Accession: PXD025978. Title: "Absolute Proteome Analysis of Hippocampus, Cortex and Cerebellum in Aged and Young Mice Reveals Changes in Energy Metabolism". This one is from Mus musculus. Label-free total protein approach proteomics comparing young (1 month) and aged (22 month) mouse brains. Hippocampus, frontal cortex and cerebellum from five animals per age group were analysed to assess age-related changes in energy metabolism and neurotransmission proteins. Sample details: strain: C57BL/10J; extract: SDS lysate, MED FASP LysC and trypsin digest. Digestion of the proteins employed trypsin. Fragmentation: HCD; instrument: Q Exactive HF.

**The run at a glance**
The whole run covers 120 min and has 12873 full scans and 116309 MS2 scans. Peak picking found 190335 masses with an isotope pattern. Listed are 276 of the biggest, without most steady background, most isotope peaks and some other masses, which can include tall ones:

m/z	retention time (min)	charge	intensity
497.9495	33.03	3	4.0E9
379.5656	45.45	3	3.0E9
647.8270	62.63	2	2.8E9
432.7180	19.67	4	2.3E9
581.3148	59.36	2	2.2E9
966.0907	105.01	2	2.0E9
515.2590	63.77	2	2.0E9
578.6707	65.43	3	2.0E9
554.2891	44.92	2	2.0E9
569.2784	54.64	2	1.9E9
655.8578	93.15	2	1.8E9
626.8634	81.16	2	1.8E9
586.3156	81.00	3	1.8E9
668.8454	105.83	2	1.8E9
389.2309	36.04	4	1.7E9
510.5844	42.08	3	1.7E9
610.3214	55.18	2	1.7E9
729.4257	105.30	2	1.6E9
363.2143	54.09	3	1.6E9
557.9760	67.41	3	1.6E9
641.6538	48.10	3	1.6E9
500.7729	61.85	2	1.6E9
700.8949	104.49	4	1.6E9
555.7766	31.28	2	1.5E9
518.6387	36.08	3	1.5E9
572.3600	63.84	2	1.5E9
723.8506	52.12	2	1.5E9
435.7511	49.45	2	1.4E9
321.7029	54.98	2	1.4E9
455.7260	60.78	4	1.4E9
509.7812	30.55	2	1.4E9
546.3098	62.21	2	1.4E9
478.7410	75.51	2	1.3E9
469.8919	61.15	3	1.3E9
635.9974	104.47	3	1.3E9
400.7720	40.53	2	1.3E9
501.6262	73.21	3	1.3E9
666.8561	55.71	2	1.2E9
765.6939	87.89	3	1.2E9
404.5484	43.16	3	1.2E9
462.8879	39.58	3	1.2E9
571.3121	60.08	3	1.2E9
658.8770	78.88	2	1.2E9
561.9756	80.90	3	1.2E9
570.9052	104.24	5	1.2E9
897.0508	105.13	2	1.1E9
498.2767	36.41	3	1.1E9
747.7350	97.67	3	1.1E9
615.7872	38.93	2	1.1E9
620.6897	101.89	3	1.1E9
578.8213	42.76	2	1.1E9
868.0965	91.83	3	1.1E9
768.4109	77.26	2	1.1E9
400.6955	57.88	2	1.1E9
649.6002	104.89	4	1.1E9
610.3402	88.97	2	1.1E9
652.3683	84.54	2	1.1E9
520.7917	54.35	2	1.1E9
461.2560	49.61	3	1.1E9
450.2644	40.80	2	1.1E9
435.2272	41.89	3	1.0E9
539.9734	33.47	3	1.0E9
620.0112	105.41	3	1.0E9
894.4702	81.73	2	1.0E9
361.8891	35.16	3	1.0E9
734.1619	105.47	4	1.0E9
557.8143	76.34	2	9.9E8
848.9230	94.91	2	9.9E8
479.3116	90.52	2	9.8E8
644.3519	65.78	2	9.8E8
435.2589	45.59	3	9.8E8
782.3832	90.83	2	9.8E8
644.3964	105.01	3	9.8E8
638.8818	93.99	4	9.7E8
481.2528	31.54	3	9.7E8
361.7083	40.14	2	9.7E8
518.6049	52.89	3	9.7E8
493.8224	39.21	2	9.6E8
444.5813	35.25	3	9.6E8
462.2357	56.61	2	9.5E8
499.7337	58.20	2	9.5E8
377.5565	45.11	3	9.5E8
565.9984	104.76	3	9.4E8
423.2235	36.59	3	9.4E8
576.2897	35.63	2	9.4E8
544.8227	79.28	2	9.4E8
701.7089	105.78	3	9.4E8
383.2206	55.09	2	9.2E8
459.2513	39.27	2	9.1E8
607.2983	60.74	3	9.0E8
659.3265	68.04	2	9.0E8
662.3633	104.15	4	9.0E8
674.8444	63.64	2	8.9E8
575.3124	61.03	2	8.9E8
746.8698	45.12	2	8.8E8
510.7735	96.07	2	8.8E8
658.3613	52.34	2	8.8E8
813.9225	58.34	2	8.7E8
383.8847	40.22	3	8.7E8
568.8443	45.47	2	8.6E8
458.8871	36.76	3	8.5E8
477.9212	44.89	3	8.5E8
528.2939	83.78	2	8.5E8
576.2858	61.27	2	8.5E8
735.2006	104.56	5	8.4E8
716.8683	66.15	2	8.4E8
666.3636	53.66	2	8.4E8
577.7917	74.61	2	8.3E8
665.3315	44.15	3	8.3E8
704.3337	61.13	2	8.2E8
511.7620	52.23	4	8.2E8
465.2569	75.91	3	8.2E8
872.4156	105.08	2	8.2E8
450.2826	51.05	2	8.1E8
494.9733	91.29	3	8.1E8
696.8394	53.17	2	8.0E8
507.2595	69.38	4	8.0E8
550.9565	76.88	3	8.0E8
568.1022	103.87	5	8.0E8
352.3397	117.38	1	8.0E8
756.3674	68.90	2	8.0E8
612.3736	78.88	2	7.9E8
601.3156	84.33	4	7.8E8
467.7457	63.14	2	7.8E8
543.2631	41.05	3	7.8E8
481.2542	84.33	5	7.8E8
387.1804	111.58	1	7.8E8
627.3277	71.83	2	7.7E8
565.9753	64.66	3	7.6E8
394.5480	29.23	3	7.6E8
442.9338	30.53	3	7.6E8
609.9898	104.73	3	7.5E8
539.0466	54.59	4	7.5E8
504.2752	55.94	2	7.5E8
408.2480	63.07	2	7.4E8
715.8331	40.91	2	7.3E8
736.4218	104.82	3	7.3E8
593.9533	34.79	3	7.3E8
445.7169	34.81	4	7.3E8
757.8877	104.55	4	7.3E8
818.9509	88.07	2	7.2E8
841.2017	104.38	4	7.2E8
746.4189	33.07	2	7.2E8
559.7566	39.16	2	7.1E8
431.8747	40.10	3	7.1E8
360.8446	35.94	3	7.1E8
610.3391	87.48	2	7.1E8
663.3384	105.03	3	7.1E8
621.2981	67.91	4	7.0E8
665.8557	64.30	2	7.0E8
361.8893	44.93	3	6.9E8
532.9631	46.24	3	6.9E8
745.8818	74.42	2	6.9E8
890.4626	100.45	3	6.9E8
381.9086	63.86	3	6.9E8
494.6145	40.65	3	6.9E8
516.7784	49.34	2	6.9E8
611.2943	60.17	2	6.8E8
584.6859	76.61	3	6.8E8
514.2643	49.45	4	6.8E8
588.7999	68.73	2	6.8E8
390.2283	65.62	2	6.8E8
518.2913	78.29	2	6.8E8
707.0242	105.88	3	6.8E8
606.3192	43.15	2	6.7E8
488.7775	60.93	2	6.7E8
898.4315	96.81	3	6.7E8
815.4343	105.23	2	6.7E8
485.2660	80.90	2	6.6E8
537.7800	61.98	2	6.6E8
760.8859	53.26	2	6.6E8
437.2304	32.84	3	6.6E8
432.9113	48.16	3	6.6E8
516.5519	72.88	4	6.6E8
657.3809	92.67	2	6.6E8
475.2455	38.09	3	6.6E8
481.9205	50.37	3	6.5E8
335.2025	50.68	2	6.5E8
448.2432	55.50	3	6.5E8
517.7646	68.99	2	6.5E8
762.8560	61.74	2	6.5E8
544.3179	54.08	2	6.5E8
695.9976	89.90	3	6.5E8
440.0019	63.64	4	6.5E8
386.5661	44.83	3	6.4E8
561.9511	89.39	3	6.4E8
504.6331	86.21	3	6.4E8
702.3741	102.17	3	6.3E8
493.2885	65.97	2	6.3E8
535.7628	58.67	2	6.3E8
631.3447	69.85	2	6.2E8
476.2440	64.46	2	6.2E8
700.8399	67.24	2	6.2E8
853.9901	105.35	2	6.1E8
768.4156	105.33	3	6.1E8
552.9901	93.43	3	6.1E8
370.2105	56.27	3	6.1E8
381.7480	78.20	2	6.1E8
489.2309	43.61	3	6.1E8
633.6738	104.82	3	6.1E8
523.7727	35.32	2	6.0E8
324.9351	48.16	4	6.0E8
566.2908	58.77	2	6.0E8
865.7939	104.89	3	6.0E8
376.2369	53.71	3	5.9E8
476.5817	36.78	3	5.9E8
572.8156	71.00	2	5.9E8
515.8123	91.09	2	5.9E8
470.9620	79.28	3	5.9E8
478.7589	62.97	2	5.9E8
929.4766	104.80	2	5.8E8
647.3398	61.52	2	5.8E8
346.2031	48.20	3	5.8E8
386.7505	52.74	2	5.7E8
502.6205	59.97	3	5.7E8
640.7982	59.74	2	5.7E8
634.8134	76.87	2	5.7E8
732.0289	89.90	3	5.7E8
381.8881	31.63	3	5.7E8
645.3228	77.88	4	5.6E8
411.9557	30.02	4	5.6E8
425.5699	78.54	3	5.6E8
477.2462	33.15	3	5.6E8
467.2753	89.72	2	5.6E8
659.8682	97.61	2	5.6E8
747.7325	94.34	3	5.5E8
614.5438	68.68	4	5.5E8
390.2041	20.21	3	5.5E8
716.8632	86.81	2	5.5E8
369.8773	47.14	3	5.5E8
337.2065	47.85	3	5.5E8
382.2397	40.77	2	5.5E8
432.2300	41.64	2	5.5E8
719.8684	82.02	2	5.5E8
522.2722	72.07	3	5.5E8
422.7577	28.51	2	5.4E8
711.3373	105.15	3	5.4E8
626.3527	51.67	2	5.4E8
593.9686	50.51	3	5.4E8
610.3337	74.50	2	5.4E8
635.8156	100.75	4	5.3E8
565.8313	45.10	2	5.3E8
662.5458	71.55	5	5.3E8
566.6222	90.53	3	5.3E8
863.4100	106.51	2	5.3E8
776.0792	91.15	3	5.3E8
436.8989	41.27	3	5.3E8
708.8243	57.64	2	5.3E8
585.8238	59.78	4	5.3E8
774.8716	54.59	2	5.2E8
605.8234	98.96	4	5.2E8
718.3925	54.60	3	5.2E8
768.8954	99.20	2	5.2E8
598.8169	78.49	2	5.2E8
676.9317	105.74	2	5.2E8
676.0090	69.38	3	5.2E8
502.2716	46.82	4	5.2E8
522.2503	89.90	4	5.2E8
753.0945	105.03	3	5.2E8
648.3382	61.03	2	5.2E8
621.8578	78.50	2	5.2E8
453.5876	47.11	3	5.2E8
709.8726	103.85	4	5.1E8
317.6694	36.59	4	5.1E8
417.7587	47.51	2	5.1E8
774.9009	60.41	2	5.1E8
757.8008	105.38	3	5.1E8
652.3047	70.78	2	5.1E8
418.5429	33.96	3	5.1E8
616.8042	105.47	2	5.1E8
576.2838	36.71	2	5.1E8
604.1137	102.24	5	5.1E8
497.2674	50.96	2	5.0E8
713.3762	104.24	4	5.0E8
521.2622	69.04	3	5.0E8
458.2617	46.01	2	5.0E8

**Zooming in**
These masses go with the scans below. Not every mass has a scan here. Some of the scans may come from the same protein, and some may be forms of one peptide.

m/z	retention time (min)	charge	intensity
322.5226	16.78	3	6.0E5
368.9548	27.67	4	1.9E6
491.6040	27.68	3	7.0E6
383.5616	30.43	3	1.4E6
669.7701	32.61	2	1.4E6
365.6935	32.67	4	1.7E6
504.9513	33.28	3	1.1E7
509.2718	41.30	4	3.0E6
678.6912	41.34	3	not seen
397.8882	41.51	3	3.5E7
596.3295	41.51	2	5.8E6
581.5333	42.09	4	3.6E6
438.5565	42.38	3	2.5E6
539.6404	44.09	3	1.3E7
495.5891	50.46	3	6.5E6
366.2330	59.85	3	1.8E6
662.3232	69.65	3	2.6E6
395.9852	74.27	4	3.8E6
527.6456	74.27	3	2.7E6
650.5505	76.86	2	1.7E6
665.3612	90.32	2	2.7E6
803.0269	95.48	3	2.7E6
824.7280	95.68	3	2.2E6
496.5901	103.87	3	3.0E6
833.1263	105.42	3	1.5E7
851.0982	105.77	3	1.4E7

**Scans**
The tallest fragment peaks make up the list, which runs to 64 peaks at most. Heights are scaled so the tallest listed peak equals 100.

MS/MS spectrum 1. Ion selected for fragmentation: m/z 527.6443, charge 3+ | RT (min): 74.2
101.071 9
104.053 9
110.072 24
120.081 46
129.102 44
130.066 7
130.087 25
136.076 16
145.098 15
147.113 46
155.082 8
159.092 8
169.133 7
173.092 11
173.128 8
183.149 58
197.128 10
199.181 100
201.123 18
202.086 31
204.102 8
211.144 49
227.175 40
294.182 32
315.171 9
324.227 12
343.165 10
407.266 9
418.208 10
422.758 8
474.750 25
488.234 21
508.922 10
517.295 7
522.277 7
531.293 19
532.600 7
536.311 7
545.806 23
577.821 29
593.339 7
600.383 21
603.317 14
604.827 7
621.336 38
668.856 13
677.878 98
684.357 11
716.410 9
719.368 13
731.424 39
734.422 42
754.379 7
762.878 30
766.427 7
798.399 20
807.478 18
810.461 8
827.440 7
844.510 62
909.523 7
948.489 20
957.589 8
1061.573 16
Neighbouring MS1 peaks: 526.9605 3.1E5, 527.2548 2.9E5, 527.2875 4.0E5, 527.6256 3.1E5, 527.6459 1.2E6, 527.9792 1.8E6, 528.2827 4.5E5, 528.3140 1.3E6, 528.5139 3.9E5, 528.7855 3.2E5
Interpreted peaks:
mz,ion
147.11,y1
294.18,y2
407.27,y3
536.31,y4
577.82,y9++
621.34,y10++
677.88,y11++
734.42,y12++
227.18,b2
129.10,y1-H2O
130.09,y1-NH3
199.18,a2
522.28,int. ERVH
110.07,imm(H)
120.08,imm(F)
Likeliest peptide: ILLSPERVHEIFK
Confidence: 0.99
Lower-ranked matches: -
Source protein: DNA-directed RNA polymerase II subunit RPB1 (Polr2a, P08775)

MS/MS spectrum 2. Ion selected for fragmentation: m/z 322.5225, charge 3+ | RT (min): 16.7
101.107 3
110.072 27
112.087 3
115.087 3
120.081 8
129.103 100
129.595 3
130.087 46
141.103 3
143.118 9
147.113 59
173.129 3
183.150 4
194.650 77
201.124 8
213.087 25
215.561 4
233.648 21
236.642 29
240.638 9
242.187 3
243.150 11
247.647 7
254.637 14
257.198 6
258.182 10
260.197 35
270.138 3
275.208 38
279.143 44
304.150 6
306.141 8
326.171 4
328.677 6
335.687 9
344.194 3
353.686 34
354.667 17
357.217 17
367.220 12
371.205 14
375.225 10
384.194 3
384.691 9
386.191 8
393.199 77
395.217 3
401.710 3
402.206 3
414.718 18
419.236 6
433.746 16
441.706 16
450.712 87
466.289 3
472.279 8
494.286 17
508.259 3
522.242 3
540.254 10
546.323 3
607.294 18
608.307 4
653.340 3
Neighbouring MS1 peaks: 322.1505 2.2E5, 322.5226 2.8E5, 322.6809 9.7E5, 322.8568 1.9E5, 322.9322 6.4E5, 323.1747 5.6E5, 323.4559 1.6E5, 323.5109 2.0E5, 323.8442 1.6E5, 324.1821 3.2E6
Interpreted peaks:
mz,ion
147.11,y1
260.20,y2
375.23,y3
472.28,y4
236.64,y4++
433.75,y7++
201.12,b2
494.29,b4
247.65,b4++
353.69,b6++
129.10,y1-H2O
130.09,y1-NH3
242.19,y2-H2O
357.22,y3-H2O
401.71,b7-NH3++
173.13,a2
466.29,a4
326.17,int. PDL
395.22,int. TRH
101.11,imm(K)
110.07,imm(H)
112.09,imm(R-NH3)
Likeliest peptide: VTRHPDLK
Confidence: 0.99
Lower-ranked matches: -
Source protein: Calpain small subunit 1 (Capns1, O88456)

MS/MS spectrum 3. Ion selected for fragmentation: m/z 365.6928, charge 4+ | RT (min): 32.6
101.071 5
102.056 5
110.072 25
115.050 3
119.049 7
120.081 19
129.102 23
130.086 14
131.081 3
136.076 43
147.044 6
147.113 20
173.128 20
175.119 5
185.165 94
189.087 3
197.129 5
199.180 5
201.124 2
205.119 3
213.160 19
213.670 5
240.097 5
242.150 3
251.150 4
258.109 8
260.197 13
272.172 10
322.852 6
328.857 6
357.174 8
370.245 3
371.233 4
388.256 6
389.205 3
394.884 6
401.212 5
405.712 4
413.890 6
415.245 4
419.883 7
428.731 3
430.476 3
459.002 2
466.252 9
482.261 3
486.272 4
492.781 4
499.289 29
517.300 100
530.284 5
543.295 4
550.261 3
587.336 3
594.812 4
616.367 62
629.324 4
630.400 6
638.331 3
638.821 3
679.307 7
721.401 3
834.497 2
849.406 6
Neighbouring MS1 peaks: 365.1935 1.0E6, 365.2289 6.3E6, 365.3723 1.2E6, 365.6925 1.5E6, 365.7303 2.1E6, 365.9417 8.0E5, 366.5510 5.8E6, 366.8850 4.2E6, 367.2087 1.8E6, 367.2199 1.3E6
Interpreted peaks:
mz,ion
147.11,y1
721.40,y6
834.50,y7
486.27,y8++
543.30,y9++
394.88,y10+++
413.89,y11+++
357.17,b10+++
129.10,y1-H2O
130.09,y1-NH3
616.37,y5-H2O
110.07,imm(H)
120.08,imm(F)
136.08,imm(Y)
Likeliest peptide: YGGPNHISRSPFK
Confidence: 0.99
Lower-ranked matches: -
Source protein: Filamin-B (Flnb, Q80X90)

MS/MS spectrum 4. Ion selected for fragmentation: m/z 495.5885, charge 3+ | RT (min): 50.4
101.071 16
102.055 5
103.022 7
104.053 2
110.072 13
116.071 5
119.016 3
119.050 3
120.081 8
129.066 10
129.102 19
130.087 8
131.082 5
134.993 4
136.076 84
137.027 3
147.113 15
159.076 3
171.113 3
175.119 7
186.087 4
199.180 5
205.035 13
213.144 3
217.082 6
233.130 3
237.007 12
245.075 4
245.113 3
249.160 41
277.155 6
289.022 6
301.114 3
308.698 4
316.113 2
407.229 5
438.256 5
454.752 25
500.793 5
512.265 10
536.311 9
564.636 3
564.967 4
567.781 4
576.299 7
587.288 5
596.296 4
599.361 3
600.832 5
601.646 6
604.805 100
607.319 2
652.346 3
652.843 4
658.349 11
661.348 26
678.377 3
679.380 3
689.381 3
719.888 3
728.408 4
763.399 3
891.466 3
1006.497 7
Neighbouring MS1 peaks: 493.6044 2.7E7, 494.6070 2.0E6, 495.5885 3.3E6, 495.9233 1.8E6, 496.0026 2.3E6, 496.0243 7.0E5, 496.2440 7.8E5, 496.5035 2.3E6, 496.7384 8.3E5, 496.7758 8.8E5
Interpreted peaks:
mz,ion
175.12,y1
308.70,y5++
454.75,y7++
512.27,y8++
576.30,y9++
604.81,y10++
661.35,y11++
277.16,b2
599.36,y5-NH3
728.41,y6-NH3
891.47,y7-NH3
1006.50,y8-NH3
567.78,y9-NH3++
596.30,y10-NH3++
652.35,y11-H2O++
249.16,a2
171.11,int. LG
186.09,int. GQ
301.11,int. GQD
101.07,imm(Q)
102.06,imm(E)
136.08,imm(Y)
652.84,y11-H2O++ M+1
Likeliest peptide: YLGQDYETLRAR
Confidence: 0.99
Lower-ranked matches: -
Source protein: Calpain-1 catalytic subunit (Capn1, O35350)

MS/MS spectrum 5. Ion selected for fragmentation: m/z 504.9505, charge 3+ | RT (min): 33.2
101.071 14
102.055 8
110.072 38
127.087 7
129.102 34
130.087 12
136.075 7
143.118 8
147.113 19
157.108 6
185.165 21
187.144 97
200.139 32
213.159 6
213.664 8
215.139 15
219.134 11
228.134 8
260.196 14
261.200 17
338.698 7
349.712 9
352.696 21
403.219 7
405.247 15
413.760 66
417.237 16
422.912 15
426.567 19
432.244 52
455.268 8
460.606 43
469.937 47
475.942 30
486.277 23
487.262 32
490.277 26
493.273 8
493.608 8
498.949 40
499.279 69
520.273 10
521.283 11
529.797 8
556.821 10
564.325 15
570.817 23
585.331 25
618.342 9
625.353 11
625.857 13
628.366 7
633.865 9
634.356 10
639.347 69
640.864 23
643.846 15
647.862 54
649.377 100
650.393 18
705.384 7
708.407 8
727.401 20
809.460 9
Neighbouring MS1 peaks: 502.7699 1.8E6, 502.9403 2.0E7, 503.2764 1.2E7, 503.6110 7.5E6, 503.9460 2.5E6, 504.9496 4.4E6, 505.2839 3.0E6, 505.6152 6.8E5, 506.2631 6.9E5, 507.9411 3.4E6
Interpreted peaks:
mz,ion
147.11,y1
352.70,y7++
486.28,y10++
529.80,y11++
455.27,b4
809.46,b8
129.10,y1-H2O
130.09,y1-NH3
521.28,y11-NH3++
618.34,y13-NH3++
498.95,p-H2O+++
499.28,p-NH3+++
101.07,imm(Q)
Likeliest peptide: FLPPSVAPAGQSLTK
Confidence: 0.45
Lower-ranked matches: -
Source protein: Mesoderm posterior protein 2 (Mesp2, O08574), if the peptide is right

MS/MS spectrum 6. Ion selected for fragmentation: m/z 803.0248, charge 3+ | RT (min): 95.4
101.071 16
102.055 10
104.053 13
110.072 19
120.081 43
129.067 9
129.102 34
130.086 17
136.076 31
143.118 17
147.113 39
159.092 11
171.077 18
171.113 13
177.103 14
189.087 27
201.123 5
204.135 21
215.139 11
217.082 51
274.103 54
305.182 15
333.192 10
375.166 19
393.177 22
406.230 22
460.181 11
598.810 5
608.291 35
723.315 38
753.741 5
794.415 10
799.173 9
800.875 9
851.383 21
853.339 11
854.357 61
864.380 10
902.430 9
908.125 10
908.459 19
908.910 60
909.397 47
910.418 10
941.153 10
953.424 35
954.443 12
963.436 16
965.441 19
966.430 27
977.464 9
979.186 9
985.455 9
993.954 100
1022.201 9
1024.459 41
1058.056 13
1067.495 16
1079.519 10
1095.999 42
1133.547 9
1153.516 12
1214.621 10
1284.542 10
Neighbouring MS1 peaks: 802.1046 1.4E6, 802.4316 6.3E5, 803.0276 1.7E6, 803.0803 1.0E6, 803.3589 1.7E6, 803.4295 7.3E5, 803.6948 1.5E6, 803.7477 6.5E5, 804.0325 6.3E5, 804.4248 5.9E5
Interpreted peaks:
mz,ion
147.11,y1
204.14,y2
305.18,y3
406.23,y4
608.29,y6
723.32,y7
854.36,y8
953.42,y9
1024.46,y10
851.38,y16++
908.91,y17++
965.44,y18++
993.95,y19++
1067.50,y20++
1096.00,y21++
217.08,b2
274.10,b3
1284.54,b12
129.10,y1-H2O
130.09,y1-NH3
460.18,b5-H2O
189.09,a2
143.12,int. GI-CO
171.11,int. GI
104.05,imm(M)
120.08,imm(F)
Likeliest peptide: TDGFGIDTCRSMVAVMDSDTTGK
Confidence: 0.99
Lower-ranked matches: -
Source protein: Calpain small subunit 1 (Capns1, O88456)

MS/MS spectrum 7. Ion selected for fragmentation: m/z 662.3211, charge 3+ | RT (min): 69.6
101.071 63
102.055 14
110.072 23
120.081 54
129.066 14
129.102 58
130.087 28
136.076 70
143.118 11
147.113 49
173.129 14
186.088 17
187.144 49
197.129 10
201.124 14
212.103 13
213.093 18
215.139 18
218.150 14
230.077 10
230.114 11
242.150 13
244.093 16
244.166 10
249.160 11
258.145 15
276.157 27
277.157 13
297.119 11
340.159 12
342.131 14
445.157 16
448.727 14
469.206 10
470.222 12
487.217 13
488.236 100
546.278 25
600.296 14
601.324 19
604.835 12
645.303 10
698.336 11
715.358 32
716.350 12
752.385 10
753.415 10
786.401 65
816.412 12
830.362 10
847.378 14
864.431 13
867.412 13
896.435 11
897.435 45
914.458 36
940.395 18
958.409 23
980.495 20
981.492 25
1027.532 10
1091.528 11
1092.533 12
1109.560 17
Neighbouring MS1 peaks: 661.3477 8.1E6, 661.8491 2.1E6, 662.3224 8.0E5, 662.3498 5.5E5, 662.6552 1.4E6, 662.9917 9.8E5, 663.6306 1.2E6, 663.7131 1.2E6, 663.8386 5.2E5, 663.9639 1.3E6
Interpreted peaks:
mz,ion
147.11,y1
276.16,y2
488.24,y4
601.32,y5
715.36,y6
786.40,y7
914.46,y8
1027.53,y9
129.07,b2
230.11,b3
487.22,b5
600.30,b6
830.36,b8
958.41,b9
129.10,y1-H2O
130.09,y1-NH3
258.15,y2-H2O
470.22,y4-H2O
698.34,y6-NH3
896.44,y8-H2O
897.44,y8-NH3
448.73,y8-H2O++
212.10,b3-H2O
340.16,b4-H2O
469.21,b5-H2O
940.40,b9-H2O
101.07,a2
186.09,int. AN
242.15,int. QI
244.09,int. DQ
342.13,int. PDE
102.06,imm(E)
Likeliest peptide: AGTQELDDQIQANLPDEK
Confidence: 0.99
Lower-ranked matches: -
Source protein: Calpain-1 catalytic subunit (Capn1, O35350)

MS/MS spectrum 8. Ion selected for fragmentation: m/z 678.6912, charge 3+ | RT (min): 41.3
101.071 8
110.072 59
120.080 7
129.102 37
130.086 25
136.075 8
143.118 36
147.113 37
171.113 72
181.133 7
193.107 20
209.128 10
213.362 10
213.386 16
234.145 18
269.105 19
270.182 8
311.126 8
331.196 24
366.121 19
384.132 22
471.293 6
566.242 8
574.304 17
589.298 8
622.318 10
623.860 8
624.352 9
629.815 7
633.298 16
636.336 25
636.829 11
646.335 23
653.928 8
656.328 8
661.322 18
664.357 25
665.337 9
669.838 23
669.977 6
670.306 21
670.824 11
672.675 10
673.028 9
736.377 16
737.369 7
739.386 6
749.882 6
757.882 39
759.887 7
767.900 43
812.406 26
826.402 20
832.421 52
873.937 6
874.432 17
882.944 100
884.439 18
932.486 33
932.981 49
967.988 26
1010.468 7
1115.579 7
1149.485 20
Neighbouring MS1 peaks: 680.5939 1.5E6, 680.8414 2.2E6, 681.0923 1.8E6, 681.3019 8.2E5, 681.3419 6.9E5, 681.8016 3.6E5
Interpreted peaks:
mz,ion
147.11,y1
471.29,y5
623.86,y12++
739.39,y14++
767.90,y15++
832.42,y16++
882.94,y17++
932.49,y18++
967.99,y19++
171.11,b2
270.18,b3
129.10,y1-H2O
130.09,y1-NH3
873.94,y17-H2O++
874.43,y17-NH3++
143.12,a2
101.07,imm(Q)
110.07,imm(H)
932.98,y18++ M+1
Likeliest peptide: VAVTEGCQPSRVHAQGPGLK
Confidence: 0.90
Lower-ranked matches: -
Source protein: Filamin-B (Flnb, Q80X90)

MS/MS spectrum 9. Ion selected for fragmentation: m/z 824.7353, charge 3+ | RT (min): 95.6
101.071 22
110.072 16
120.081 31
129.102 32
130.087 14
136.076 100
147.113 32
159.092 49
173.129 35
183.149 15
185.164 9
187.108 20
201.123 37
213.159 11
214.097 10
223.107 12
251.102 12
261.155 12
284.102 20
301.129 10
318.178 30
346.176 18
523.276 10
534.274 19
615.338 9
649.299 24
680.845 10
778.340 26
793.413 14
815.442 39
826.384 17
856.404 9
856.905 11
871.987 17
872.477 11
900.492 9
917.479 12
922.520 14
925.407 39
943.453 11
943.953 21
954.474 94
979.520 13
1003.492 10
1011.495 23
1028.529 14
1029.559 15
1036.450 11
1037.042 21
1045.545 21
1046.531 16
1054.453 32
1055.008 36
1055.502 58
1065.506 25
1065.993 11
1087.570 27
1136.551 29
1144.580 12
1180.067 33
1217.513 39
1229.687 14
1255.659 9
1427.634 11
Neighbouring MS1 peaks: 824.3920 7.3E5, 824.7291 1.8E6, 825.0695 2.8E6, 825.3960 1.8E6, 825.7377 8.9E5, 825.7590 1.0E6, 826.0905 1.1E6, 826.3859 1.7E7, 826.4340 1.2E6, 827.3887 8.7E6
Interpreted peaks:
mz,ion
147.11,y1
261.16,y3
318.18,y4
534.27,y6
649.30,y7
778.34,y8
925.41,y9
1054.45,y10
1217.51,y11
856.40,y15++
954.47,y17++
1011.50,y18++
1055.01,y19++
1136.55,y20++
1180.07,y21++
201.12,b2
917.48,b8
1045.55,b9
523.28,b9++
129.10,y1-H2O
130.09,y1-NH3
187.11,y2-NH3
1036.45,y10-H2O
346.18,b3-H2O
1028.53,b9-NH3
173.13,a2
223.11,int. SY-CO
251.10,int. SY
101.07,imm(Q)
120.08,imm(F)
136.08,imm(Y)
856.91,y15++ M+1
1055.50,y19++ M+1
Likeliest peptide: ISYSNPVRQPLYEFEDCLGGGK
Confidence: 0.99
Lower-ranked matches: -
Source protein: Ubiquitin-like modifier-activating enzyme ATG7 (Atg7, Q9D906)

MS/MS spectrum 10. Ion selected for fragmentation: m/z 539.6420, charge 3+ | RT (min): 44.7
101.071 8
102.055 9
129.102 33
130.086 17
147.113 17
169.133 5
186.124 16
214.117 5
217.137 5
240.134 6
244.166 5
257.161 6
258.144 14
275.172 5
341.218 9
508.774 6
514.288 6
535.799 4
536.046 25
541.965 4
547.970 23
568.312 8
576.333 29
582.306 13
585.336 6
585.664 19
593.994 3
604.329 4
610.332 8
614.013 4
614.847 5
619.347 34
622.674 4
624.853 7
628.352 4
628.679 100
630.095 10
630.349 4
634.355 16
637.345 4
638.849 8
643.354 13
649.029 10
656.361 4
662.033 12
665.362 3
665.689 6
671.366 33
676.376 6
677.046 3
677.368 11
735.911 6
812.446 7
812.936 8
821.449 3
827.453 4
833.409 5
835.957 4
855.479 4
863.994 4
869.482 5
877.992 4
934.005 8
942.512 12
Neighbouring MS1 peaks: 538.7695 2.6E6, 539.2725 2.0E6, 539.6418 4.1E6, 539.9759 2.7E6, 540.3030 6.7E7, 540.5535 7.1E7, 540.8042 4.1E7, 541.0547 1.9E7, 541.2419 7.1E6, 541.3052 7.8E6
Interpreted peaks: none
Likeliest peptide: unassigned

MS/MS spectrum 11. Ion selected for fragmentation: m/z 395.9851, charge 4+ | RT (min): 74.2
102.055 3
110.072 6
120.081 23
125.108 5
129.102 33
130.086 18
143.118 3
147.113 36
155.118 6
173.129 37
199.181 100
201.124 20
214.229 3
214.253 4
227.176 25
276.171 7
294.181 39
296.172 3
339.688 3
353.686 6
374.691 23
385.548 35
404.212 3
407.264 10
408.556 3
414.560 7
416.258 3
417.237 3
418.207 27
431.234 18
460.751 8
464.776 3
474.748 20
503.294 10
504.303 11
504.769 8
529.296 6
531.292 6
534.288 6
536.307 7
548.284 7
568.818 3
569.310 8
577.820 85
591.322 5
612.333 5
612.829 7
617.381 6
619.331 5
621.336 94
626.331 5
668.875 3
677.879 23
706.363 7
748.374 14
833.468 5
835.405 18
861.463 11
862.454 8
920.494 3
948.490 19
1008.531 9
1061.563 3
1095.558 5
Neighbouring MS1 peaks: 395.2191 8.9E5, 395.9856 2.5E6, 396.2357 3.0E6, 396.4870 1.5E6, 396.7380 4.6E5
The same neutral mass as scan 1, at another charge and at about the same time. Recurring here: that scan's b2, y1, y2, y3, y4, y9++, y10++ and y11++.
Interpreted peaks:
mz,ion
147.11,y1
294.18,y2
407.26,y3
536.31,y4
464.78,y7++
529.30,y8++
577.82,y9++
385.55,y9+++
621.34,y10++
414.56,y10+++
677.88,y11++
227.18,b2
129.10,y1-H2O
130.09,y1-NH3
276.17,y2-H2O
568.82,y9-H2O++
569.31,y9-NH3++
612.33,y10-H2O++
612.83,y10-NH3++
668.88,y11-H2O++
199.18,a2
173.13,int. LS-CO
201.12,int. LS
619.33,int. PERVH
748.37,int. PERVHE
102.06,imm(E)
110.07,imm(H)
120.08,imm(F)
Likeliest peptide: ILLSPERVHEIFK
Confidence: 0.99
Lower-ranked matches: -
Source protein: DNA-directed RNA polymerase II subunit RPB1 (Polr2a, P08775)

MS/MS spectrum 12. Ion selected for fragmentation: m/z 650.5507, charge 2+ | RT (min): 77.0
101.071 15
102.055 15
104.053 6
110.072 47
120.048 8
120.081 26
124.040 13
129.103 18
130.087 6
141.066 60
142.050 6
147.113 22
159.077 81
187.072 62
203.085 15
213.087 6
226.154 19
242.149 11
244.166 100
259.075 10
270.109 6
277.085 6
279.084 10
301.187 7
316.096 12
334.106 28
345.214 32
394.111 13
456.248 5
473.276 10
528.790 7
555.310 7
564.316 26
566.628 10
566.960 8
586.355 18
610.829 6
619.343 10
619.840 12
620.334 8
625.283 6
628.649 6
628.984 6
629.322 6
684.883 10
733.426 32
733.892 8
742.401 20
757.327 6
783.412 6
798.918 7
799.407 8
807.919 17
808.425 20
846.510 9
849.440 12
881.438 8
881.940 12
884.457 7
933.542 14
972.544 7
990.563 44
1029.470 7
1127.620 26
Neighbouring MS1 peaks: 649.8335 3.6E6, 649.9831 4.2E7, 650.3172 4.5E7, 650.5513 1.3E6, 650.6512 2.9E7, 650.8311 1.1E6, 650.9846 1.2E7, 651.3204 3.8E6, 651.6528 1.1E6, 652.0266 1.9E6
Interpreted peaks: none
Likeliest peptide: not identified

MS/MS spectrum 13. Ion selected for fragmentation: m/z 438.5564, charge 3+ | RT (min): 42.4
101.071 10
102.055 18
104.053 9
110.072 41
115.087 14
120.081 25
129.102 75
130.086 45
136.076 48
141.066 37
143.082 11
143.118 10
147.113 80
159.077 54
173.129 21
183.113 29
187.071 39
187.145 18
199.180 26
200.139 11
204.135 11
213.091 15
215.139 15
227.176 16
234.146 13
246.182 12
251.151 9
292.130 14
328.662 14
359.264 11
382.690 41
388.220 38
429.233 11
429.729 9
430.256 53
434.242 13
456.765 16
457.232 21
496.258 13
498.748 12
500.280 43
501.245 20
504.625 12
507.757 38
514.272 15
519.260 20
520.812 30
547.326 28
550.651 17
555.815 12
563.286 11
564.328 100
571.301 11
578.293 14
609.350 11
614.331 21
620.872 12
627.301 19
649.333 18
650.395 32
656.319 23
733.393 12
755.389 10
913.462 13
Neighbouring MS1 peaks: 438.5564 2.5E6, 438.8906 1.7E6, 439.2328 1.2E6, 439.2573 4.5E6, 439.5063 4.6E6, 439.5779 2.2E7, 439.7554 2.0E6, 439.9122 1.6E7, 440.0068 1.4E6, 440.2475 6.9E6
Interpreted peaks:
mz,ion
147.11,y1
204.14,y2
388.22,y4
519.26,y5
656.32,y6
328.66,y6++
755.39,y7
913.46,y9
457.23,y9++
507.76,y10++
187.07,b2
129.10,y1-H2O
130.09,y1-NH3
501.25,y5-H2O
498.75,y10-H2O++
159.08,a2
102.06,imm(E)
104.05,imm(M)
110.07,imm(H)
Likeliest peptide: GEITGTVHMPSGK
Confidence: 0.99
Lower-ranked matches: -
Source protein: Filamin-B (Flnb, Q80X90)

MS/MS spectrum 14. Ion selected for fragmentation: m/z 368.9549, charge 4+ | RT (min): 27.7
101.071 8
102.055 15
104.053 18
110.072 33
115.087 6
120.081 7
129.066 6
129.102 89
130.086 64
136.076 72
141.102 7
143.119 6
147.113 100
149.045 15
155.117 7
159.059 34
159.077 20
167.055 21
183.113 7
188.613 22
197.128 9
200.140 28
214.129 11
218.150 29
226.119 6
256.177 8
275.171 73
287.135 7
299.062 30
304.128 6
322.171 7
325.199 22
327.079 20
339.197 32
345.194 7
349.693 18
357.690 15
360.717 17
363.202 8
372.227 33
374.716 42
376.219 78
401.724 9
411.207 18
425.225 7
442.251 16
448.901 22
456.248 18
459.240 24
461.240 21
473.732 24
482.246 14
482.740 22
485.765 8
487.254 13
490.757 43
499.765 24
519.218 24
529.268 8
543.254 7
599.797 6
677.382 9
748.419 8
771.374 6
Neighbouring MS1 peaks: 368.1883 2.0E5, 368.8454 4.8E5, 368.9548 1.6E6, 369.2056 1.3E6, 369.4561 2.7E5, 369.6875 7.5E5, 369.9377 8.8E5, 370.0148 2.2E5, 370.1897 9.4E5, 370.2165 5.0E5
Interpreted peaks:
mz,ion
147.11,y1
218.15,y2
275.17,y3
376.22,y4
188.61,y4++
677.38,b6
339.20,b6++
748.42,b7
374.72,b7++
456.25,b8++
499.77,b9++
129.10,y1-H2O
130.09,y1-NH3
490.76,b9-H2O++
200.14,a2
101.07,int. GA-CO
129.07,int. GA
159.08,int. TG
214.13,int. RG
256.18,int. VR
110.07,imm(H)
136.08,imm(Y)
Likeliest peptide: NLVRGHAYSVTGAK
Confidence: 0.99
Lower-ranked matches: -
Source protein: Calpain-1 catalytic subunit (Capn1, O35350)

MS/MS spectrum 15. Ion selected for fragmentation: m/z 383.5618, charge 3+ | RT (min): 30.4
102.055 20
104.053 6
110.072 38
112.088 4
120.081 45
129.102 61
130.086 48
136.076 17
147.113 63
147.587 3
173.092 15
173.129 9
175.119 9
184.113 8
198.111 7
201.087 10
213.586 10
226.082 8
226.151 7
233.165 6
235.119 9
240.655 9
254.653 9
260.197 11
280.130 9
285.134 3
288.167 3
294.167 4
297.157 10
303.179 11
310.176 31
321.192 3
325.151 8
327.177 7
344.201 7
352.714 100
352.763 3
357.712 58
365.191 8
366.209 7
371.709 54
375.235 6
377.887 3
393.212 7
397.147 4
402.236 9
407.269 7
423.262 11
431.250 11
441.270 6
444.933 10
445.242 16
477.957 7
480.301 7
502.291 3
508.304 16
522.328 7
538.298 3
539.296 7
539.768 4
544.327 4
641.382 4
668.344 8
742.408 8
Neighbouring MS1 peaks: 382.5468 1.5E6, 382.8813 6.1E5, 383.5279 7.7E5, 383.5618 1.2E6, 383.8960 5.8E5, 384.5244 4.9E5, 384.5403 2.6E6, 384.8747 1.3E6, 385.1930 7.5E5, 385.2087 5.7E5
Interpreted peaks:
mz,ion
147.11,y1
260.20,y2
407.27,y3
544.33,y4
641.38,y5
321.19,y5++
294.17,b2
147.59,b2++
198.11,b3++
508.30,b4
254.65,b4++
303.18,b5++
742.41,b6
371.71,b6++
445.24,b7++
129.10,y1-H2O
130.09,y1-NH3
377.89,p-NH3+++
110.07,imm(H)
112.09,imm(R-NH3)
120.08,imm(F)
Likeliest peptide: HRTLPHFIK
Confidence: 0.99
Lower-ranked matches: -
Source protein: DNA-directed RNA polymerase II subunit RPB1 (Polr2a, P08775)

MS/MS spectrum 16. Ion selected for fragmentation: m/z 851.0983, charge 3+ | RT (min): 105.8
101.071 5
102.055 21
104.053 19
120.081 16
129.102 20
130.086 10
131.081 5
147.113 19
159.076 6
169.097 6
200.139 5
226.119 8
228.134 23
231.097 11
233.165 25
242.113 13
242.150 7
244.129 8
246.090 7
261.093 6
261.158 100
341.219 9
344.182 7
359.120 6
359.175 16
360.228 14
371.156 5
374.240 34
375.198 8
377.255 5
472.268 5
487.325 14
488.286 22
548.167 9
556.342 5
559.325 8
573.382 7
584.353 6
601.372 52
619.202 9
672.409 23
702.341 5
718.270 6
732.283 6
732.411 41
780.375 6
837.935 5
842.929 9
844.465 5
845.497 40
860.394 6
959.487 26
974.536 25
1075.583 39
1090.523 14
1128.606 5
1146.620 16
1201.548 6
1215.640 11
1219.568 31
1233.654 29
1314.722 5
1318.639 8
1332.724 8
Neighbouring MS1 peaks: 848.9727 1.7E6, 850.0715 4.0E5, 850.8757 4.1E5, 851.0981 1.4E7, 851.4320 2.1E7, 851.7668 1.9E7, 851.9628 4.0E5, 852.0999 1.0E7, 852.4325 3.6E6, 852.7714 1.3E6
Interpreted peaks:
mz,ion
147.11,y1
131.08,y2++
374.24,y3
487.33,y4
732.41,y6
845.50,y7
974.54,y8
1075.58,y9
1146.62,y10
1233.65,y11
1332.72,y12
261.16,b2
360.23,b3
488.29,b4
601.37,b5
672.41,b6
844.47,b8
959.49,b9
1090.52,b10
1219.57,b11
1318.64,b12
129.10,y1-H2O
130.09,y1-NH3
244.13,y2-NH3
1128.61,y10-H2O
1215.64,y11-H2O
1314.72,y12-H2O
1201.55,b11-H2O
233.17,a2
159.08,int. SA
200.14,int. VQ-CO
228.13,int. VQ
231.10,int. TE
242.15,int. QL
246.09,int. MN
261.09,int. ME
341.22,int. VQL
344.18,int. TEL
359.12,int. AGDD
359.18,int. LMN
101.07,imm(Q)
102.06,imm(E)
104.05,imm(M)
120.08,imm(F)
Likeliest peptide: LFVQLAGDDMEVSATELMNILNK
Confidence: 0.99
Lower-ranked matches: -
Source protein: Calpain small subunit 1 (Capns1, O88456)

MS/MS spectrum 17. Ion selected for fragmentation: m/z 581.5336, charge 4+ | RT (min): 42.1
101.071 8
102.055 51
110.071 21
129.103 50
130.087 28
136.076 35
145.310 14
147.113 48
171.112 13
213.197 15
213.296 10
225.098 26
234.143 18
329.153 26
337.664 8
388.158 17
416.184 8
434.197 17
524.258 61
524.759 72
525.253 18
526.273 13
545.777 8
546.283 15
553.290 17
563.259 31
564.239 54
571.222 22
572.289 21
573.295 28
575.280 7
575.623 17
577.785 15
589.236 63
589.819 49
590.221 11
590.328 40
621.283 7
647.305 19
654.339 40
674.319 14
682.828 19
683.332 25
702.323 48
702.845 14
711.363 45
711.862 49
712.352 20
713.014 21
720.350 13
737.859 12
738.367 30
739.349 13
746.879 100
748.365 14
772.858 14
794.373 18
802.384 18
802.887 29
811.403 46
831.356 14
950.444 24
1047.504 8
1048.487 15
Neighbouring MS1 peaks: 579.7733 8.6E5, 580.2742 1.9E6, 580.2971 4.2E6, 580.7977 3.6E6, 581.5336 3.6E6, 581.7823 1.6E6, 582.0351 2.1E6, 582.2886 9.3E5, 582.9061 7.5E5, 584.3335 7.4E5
Interpreted peaks:
mz,ion
147.11,y1
589.82,y9++
654.34,y10++
711.36,y11++
746.88,y12++
811.40,y13++
225.10,b2
388.16,b3
589.24,b5
702.32,b6
831.36,b7
416.18,b7++
129.10,y1-H2O
130.09,y1-NH3
702.85,y11-NH3++
738.37,y12-NH3++
802.38,y13-H2O++
802.89,y13-NH3++
571.22,b5-H2O
564.24,b10-H2O++
101.07,imm(Q)
102.06,imm(E)
110.07,imm(H)
136.08,imm(Y)
711.86,y11++ M+1
Likeliest peptide: SHYSNIEANESEEVRQFRK
Confidence: 0.99
Lower-ranked matches: -
Source protein: Calpain small subunit 1 (Capns1, O88456)

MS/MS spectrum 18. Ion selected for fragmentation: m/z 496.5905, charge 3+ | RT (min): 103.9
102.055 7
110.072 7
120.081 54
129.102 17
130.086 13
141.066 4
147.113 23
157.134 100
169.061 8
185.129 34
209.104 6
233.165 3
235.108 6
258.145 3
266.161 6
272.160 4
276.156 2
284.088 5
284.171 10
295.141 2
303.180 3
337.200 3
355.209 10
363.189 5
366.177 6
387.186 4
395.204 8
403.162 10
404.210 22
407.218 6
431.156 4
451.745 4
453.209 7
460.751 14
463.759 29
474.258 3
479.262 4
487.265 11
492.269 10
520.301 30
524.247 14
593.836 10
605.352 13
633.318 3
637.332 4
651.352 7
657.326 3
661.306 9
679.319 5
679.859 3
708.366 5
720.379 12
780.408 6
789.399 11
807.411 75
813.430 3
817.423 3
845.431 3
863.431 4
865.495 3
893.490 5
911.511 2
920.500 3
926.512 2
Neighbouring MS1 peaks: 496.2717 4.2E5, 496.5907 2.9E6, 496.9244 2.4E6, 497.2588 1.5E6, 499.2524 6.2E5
Interpreted peaks:
mz,ion
147.11,y1
276.16,y2
363.19,y3
657.33,y5
813.43,y6
407.22,y6++
926.51,y7
463.76,y7++
520.30,y8++
593.84,y9++
651.35,y10++
679.86,y11++
129.10,y1-H2O
130.09,y1-NH3
258.15,y2-H2O
169.06,b2-H2O
284.09,b3-H2O
431.16,b4-H2O
102.06,a1
120.08,imm(F)
Likeliest peptide: EGDFLLRFFSEK
Confidence: 0.99
Lower-ranked matches: -
Source protein: Calpain-1 catalytic subunit (Capn1, O35350)

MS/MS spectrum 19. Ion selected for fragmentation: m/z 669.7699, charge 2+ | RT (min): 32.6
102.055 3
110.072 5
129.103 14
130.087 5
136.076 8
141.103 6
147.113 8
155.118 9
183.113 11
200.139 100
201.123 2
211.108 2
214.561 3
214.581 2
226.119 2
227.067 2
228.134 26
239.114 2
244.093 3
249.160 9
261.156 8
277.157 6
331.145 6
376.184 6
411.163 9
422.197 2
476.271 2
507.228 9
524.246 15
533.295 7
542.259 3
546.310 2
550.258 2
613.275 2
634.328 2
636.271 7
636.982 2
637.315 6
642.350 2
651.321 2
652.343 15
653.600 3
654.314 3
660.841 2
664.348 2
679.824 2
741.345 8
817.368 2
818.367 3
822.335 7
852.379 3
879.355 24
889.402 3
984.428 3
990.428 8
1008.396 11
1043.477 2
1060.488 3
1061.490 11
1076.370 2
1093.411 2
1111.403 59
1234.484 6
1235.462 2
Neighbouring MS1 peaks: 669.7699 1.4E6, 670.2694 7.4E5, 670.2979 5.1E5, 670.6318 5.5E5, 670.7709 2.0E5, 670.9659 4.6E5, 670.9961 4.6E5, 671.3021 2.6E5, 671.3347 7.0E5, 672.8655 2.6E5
Interpreted peaks:
mz,ion
147.11,y1
261.16,y2
376.18,y3
507.23,y4
636.27,y5
822.34,y7
879.36,y8
1008.40,y9
1111.40,y10
228.13,b2
331.15,b3
129.10,y1-H2O
130.09,y1-NH3
1093.41,y10-H2O
211.11,b2-NH3
200.14,a2
244.09,int. EGG
102.06,imm(E)
Likeliest peptide: NICEGGEEMDNK
Confidence: 0.99
Lower-ranked matches: -
Source protein: DNA-directed RNA polymerase II subunit RPB1 (Polr2a, P08775)

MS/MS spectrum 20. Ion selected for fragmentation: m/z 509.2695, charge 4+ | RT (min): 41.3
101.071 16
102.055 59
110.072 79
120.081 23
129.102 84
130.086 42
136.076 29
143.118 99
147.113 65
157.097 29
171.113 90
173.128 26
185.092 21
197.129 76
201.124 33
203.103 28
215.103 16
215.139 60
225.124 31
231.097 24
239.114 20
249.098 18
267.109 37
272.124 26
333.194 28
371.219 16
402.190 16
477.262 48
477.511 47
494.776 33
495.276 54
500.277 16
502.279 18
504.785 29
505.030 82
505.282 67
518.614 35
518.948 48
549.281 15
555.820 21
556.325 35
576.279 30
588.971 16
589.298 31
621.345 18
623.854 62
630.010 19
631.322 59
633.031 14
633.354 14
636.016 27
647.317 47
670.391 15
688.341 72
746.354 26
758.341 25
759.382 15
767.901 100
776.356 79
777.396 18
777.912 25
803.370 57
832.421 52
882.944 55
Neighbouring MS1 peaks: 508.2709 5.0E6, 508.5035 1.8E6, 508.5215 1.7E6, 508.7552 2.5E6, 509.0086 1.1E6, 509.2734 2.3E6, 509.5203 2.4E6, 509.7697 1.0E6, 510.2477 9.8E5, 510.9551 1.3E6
The same neutral mass as scan 8, at another charge and at about the same time. Shared peaks include scan 8's b2, y1, y12++, y15++, y16++ and y17++.
Interpreted peaks:
mz,ion
147.11,y1
670.39,y7
623.85,y12++
767.90,y15++
832.42,y16++
882.94,y17++
588.97,y17+++
171.11,b2
500.28,b5
129.10,y1-H2O
130.09,y1-NH3
759.38,y15-NH3++
143.12,a2
101.07,imm(Q)
102.06,imm(E)
110.07,imm(H)
Likeliest peptide: VAVTEGCQPSRVHAQGPGLK
Confidence: 0.90
Lower-ranked matches: -
Source protein: Filamin-B (Flnb, Q80X90)

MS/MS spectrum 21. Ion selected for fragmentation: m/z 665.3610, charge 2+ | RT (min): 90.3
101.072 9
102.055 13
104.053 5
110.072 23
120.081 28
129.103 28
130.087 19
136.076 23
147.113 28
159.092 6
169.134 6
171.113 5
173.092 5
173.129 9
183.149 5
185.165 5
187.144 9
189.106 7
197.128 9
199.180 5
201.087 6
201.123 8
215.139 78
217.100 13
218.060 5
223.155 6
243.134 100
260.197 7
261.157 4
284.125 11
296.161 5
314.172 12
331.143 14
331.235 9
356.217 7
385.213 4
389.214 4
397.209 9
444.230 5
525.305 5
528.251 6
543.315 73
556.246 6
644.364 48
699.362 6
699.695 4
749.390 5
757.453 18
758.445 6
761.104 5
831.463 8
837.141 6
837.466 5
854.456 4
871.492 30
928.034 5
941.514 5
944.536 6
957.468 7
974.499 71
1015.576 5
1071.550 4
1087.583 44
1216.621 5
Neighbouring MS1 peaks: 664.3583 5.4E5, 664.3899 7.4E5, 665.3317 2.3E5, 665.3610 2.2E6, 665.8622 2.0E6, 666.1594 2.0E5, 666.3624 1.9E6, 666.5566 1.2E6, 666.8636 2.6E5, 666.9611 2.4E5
Interpreted peaks:
mz,ion
147.11,y1
260.20,y2
331.24,y3
543.32,y5
644.36,y6
757.45,y7
871.49,y8
974.50,y9
1087.58,y10
1216.62,y11
243.13,b2
356.22,b3
129.10,y1-H2O
130.09,y1-NH3
525.31,y5-H2O
314.17,y6-NH3++
854.46,y8-NH3
957.47,y9-NH3
556.25,b5-NH3
215.14,a2
189.11,int. IC-CO
217.10,int. IC
218.06,int. CN
284.13,int. PDA
331.14,int. ICN
397.21,int. PDAL
444.23,int. ICNL
102.06,imm(E)
Likeliest peptide: LEICNLTPDALK
Confidence: 0.99
Lower-ranked matches: -
Source protein: Calpain-1 catalytic subunit (Capn1, O35350)

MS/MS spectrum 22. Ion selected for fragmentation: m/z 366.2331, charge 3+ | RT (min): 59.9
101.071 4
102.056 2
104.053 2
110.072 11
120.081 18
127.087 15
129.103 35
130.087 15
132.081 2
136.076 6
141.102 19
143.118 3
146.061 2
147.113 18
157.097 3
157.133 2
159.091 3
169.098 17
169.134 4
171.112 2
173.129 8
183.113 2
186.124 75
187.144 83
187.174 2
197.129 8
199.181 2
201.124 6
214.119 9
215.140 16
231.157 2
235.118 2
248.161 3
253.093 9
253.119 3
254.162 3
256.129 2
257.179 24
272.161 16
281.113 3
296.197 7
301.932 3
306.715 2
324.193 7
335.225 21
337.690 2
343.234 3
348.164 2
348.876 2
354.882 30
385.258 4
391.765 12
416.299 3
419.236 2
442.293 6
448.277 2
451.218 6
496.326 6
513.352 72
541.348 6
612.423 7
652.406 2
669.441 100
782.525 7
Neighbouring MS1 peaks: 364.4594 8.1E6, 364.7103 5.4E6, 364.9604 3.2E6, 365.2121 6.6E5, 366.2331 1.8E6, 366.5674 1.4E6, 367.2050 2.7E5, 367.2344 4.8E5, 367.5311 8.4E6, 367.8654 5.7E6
Interpreted peaks:
mz,ion
147.11,y1
416.30,y3
513.35,y4
257.18,y4++
612.42,y5
306.72,y5++
669.44,y6
335.23,y6++
782.53,y7
391.77,y7++
442.29,y8++
214.12,b2
129.10,y1-H2O
130.09,y1-NH3
496.33,y4-NH3
186.12,a2
143.12,int. LG-CO
157.10,int. GV
169.13,int. VP-CO
171.11,int. LG
173.13,int. VT-CO
183.11,int. VT-H2O
187.14,int. TL-CO
197.13,int. VP
201.12,int. VT
215.14,int. TL
254.16,int. PR
272.16,int. TLG
Likeliest peptide: NVTLGVPRLK
Confidence: 0.99
Lower-ranked matches: -
Source protein: DNA-directed RNA polymerase II subunit RPB1 (Polr2a, P08775)

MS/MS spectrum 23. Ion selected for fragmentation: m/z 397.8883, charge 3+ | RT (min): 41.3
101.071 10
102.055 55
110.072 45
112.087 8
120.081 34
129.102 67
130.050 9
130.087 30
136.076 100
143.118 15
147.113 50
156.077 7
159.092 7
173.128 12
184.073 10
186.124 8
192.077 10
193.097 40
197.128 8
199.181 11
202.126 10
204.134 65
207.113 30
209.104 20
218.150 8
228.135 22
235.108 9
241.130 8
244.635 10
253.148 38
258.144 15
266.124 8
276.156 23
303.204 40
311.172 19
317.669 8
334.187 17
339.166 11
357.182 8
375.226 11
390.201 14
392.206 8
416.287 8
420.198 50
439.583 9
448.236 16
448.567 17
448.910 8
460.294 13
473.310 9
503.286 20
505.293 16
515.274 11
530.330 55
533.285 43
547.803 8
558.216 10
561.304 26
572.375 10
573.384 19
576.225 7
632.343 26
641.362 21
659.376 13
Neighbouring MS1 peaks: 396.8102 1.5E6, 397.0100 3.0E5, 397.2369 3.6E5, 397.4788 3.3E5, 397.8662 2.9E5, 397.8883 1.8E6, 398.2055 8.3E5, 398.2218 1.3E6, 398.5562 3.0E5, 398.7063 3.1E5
Interpreted peaks:
mz,ion
147.11,y1
204.13,y2
303.20,y3
416.29,y4
473.31,y5
530.33,y6
659.38,y7
209.10,b2
266.12,b3
420.20,b5
533.29,b6
129.10,y1-H2O
130.09,y1-NH3
186.12,y2-H2O
641.36,y7-H2O
515.27,b6-H2O
258.14,b6-H2O++
392.21,a5
228.14,int. GGL
102.06,imm(E)
110.07,imm(H)
Likeliest peptide: AHGPGLEGGLVGK
Confidence: 0.99
Lower-ranked matches: -
Source protein: Filamin-B (Flnb, Q80X90)

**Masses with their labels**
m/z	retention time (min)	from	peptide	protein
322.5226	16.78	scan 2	VTRHPDLK	Capns1
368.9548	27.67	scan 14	NLVRGHAYSVTGAK	Capn1
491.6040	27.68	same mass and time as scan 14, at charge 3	NLVRGHAYSVTGAK	Capn1
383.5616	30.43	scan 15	HRTLPHFIK	Polr2a
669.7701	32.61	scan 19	NICEGGEEMDNK	Polr2a
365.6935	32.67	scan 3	YGGPNHISRSPFK	Flnb
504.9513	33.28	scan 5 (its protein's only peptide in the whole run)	FLPPSVAPAGQSLTK (only a guess)	Mesp2, if the peptide is right (rests on one peptide)
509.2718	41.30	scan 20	VAVTEGCQPSRVHAQGPGLK	Flnb
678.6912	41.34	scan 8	VAVTEGCQPSRVHAQGPGLK	Flnb
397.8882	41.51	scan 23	AHGPGLEGGLVGK	Flnb
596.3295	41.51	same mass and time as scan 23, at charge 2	AHGPGLEGGLVGK	Flnb
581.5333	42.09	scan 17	SHYSNIEANESEEVRQFRK	Capns1
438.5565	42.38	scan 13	GEITGTVHMPSGK	Flnb
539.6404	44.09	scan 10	not assigned	-
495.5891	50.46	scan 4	YLGQDYETLRAR	Capn1
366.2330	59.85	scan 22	NVTLGVPRLK	Polr2a
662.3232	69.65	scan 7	AGTQELDDQIQANLPDEK	Capn1
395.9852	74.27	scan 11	ILLSPERVHEIFK	Polr2a
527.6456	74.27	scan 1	ILLSPERVHEIFK	Polr2a
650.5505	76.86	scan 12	not assigned	-
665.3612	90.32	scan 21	LEICNLTPDALK	Capn1
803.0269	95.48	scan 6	TDGFGIDTCRSMVAVMDSDTTGK	Capns1
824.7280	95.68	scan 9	ISYSNPVRQPLYEFEDCLGGGK	Atg7
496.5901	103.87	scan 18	EGDFLLRFFSEK	Capn1
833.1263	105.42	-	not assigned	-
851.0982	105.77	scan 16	LFVQLAGDDMEVSATELMNILNK	Capns1

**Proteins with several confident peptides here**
- Scans 1, 11, 15, 19 and 22: 4 peptides of DNA-directed RNA polymerase II subunit RPB1 (Polr2a, P08775). These scans cover residues 152-163, 214-226, 804-812 and 1116-1125 of its 1970 residues.
- Scans 2, 6, 16 and 17: 4 peptides of Calpain small subunit 1 (Capns1, O88456). These scans cover residues 85-126 and 128-158 of its 268 residues.
- Scans 3, 8, 13, 20 and 23: 4 peptides of Filamin-B (Flnb, Q80X90). These scans cover residues 1045-1057, 1320-1339, 1758-1770 and 2456-2468 of its 2602 residues.
- Scans 4, 7, 14, 18 and 21: 5 peptides of Calpain-1 catalytic subunit (Capn1, O35350). These scans cover residues 37-48, 267-280, 348-359, 505-516 and 518-535 of its 713 residues.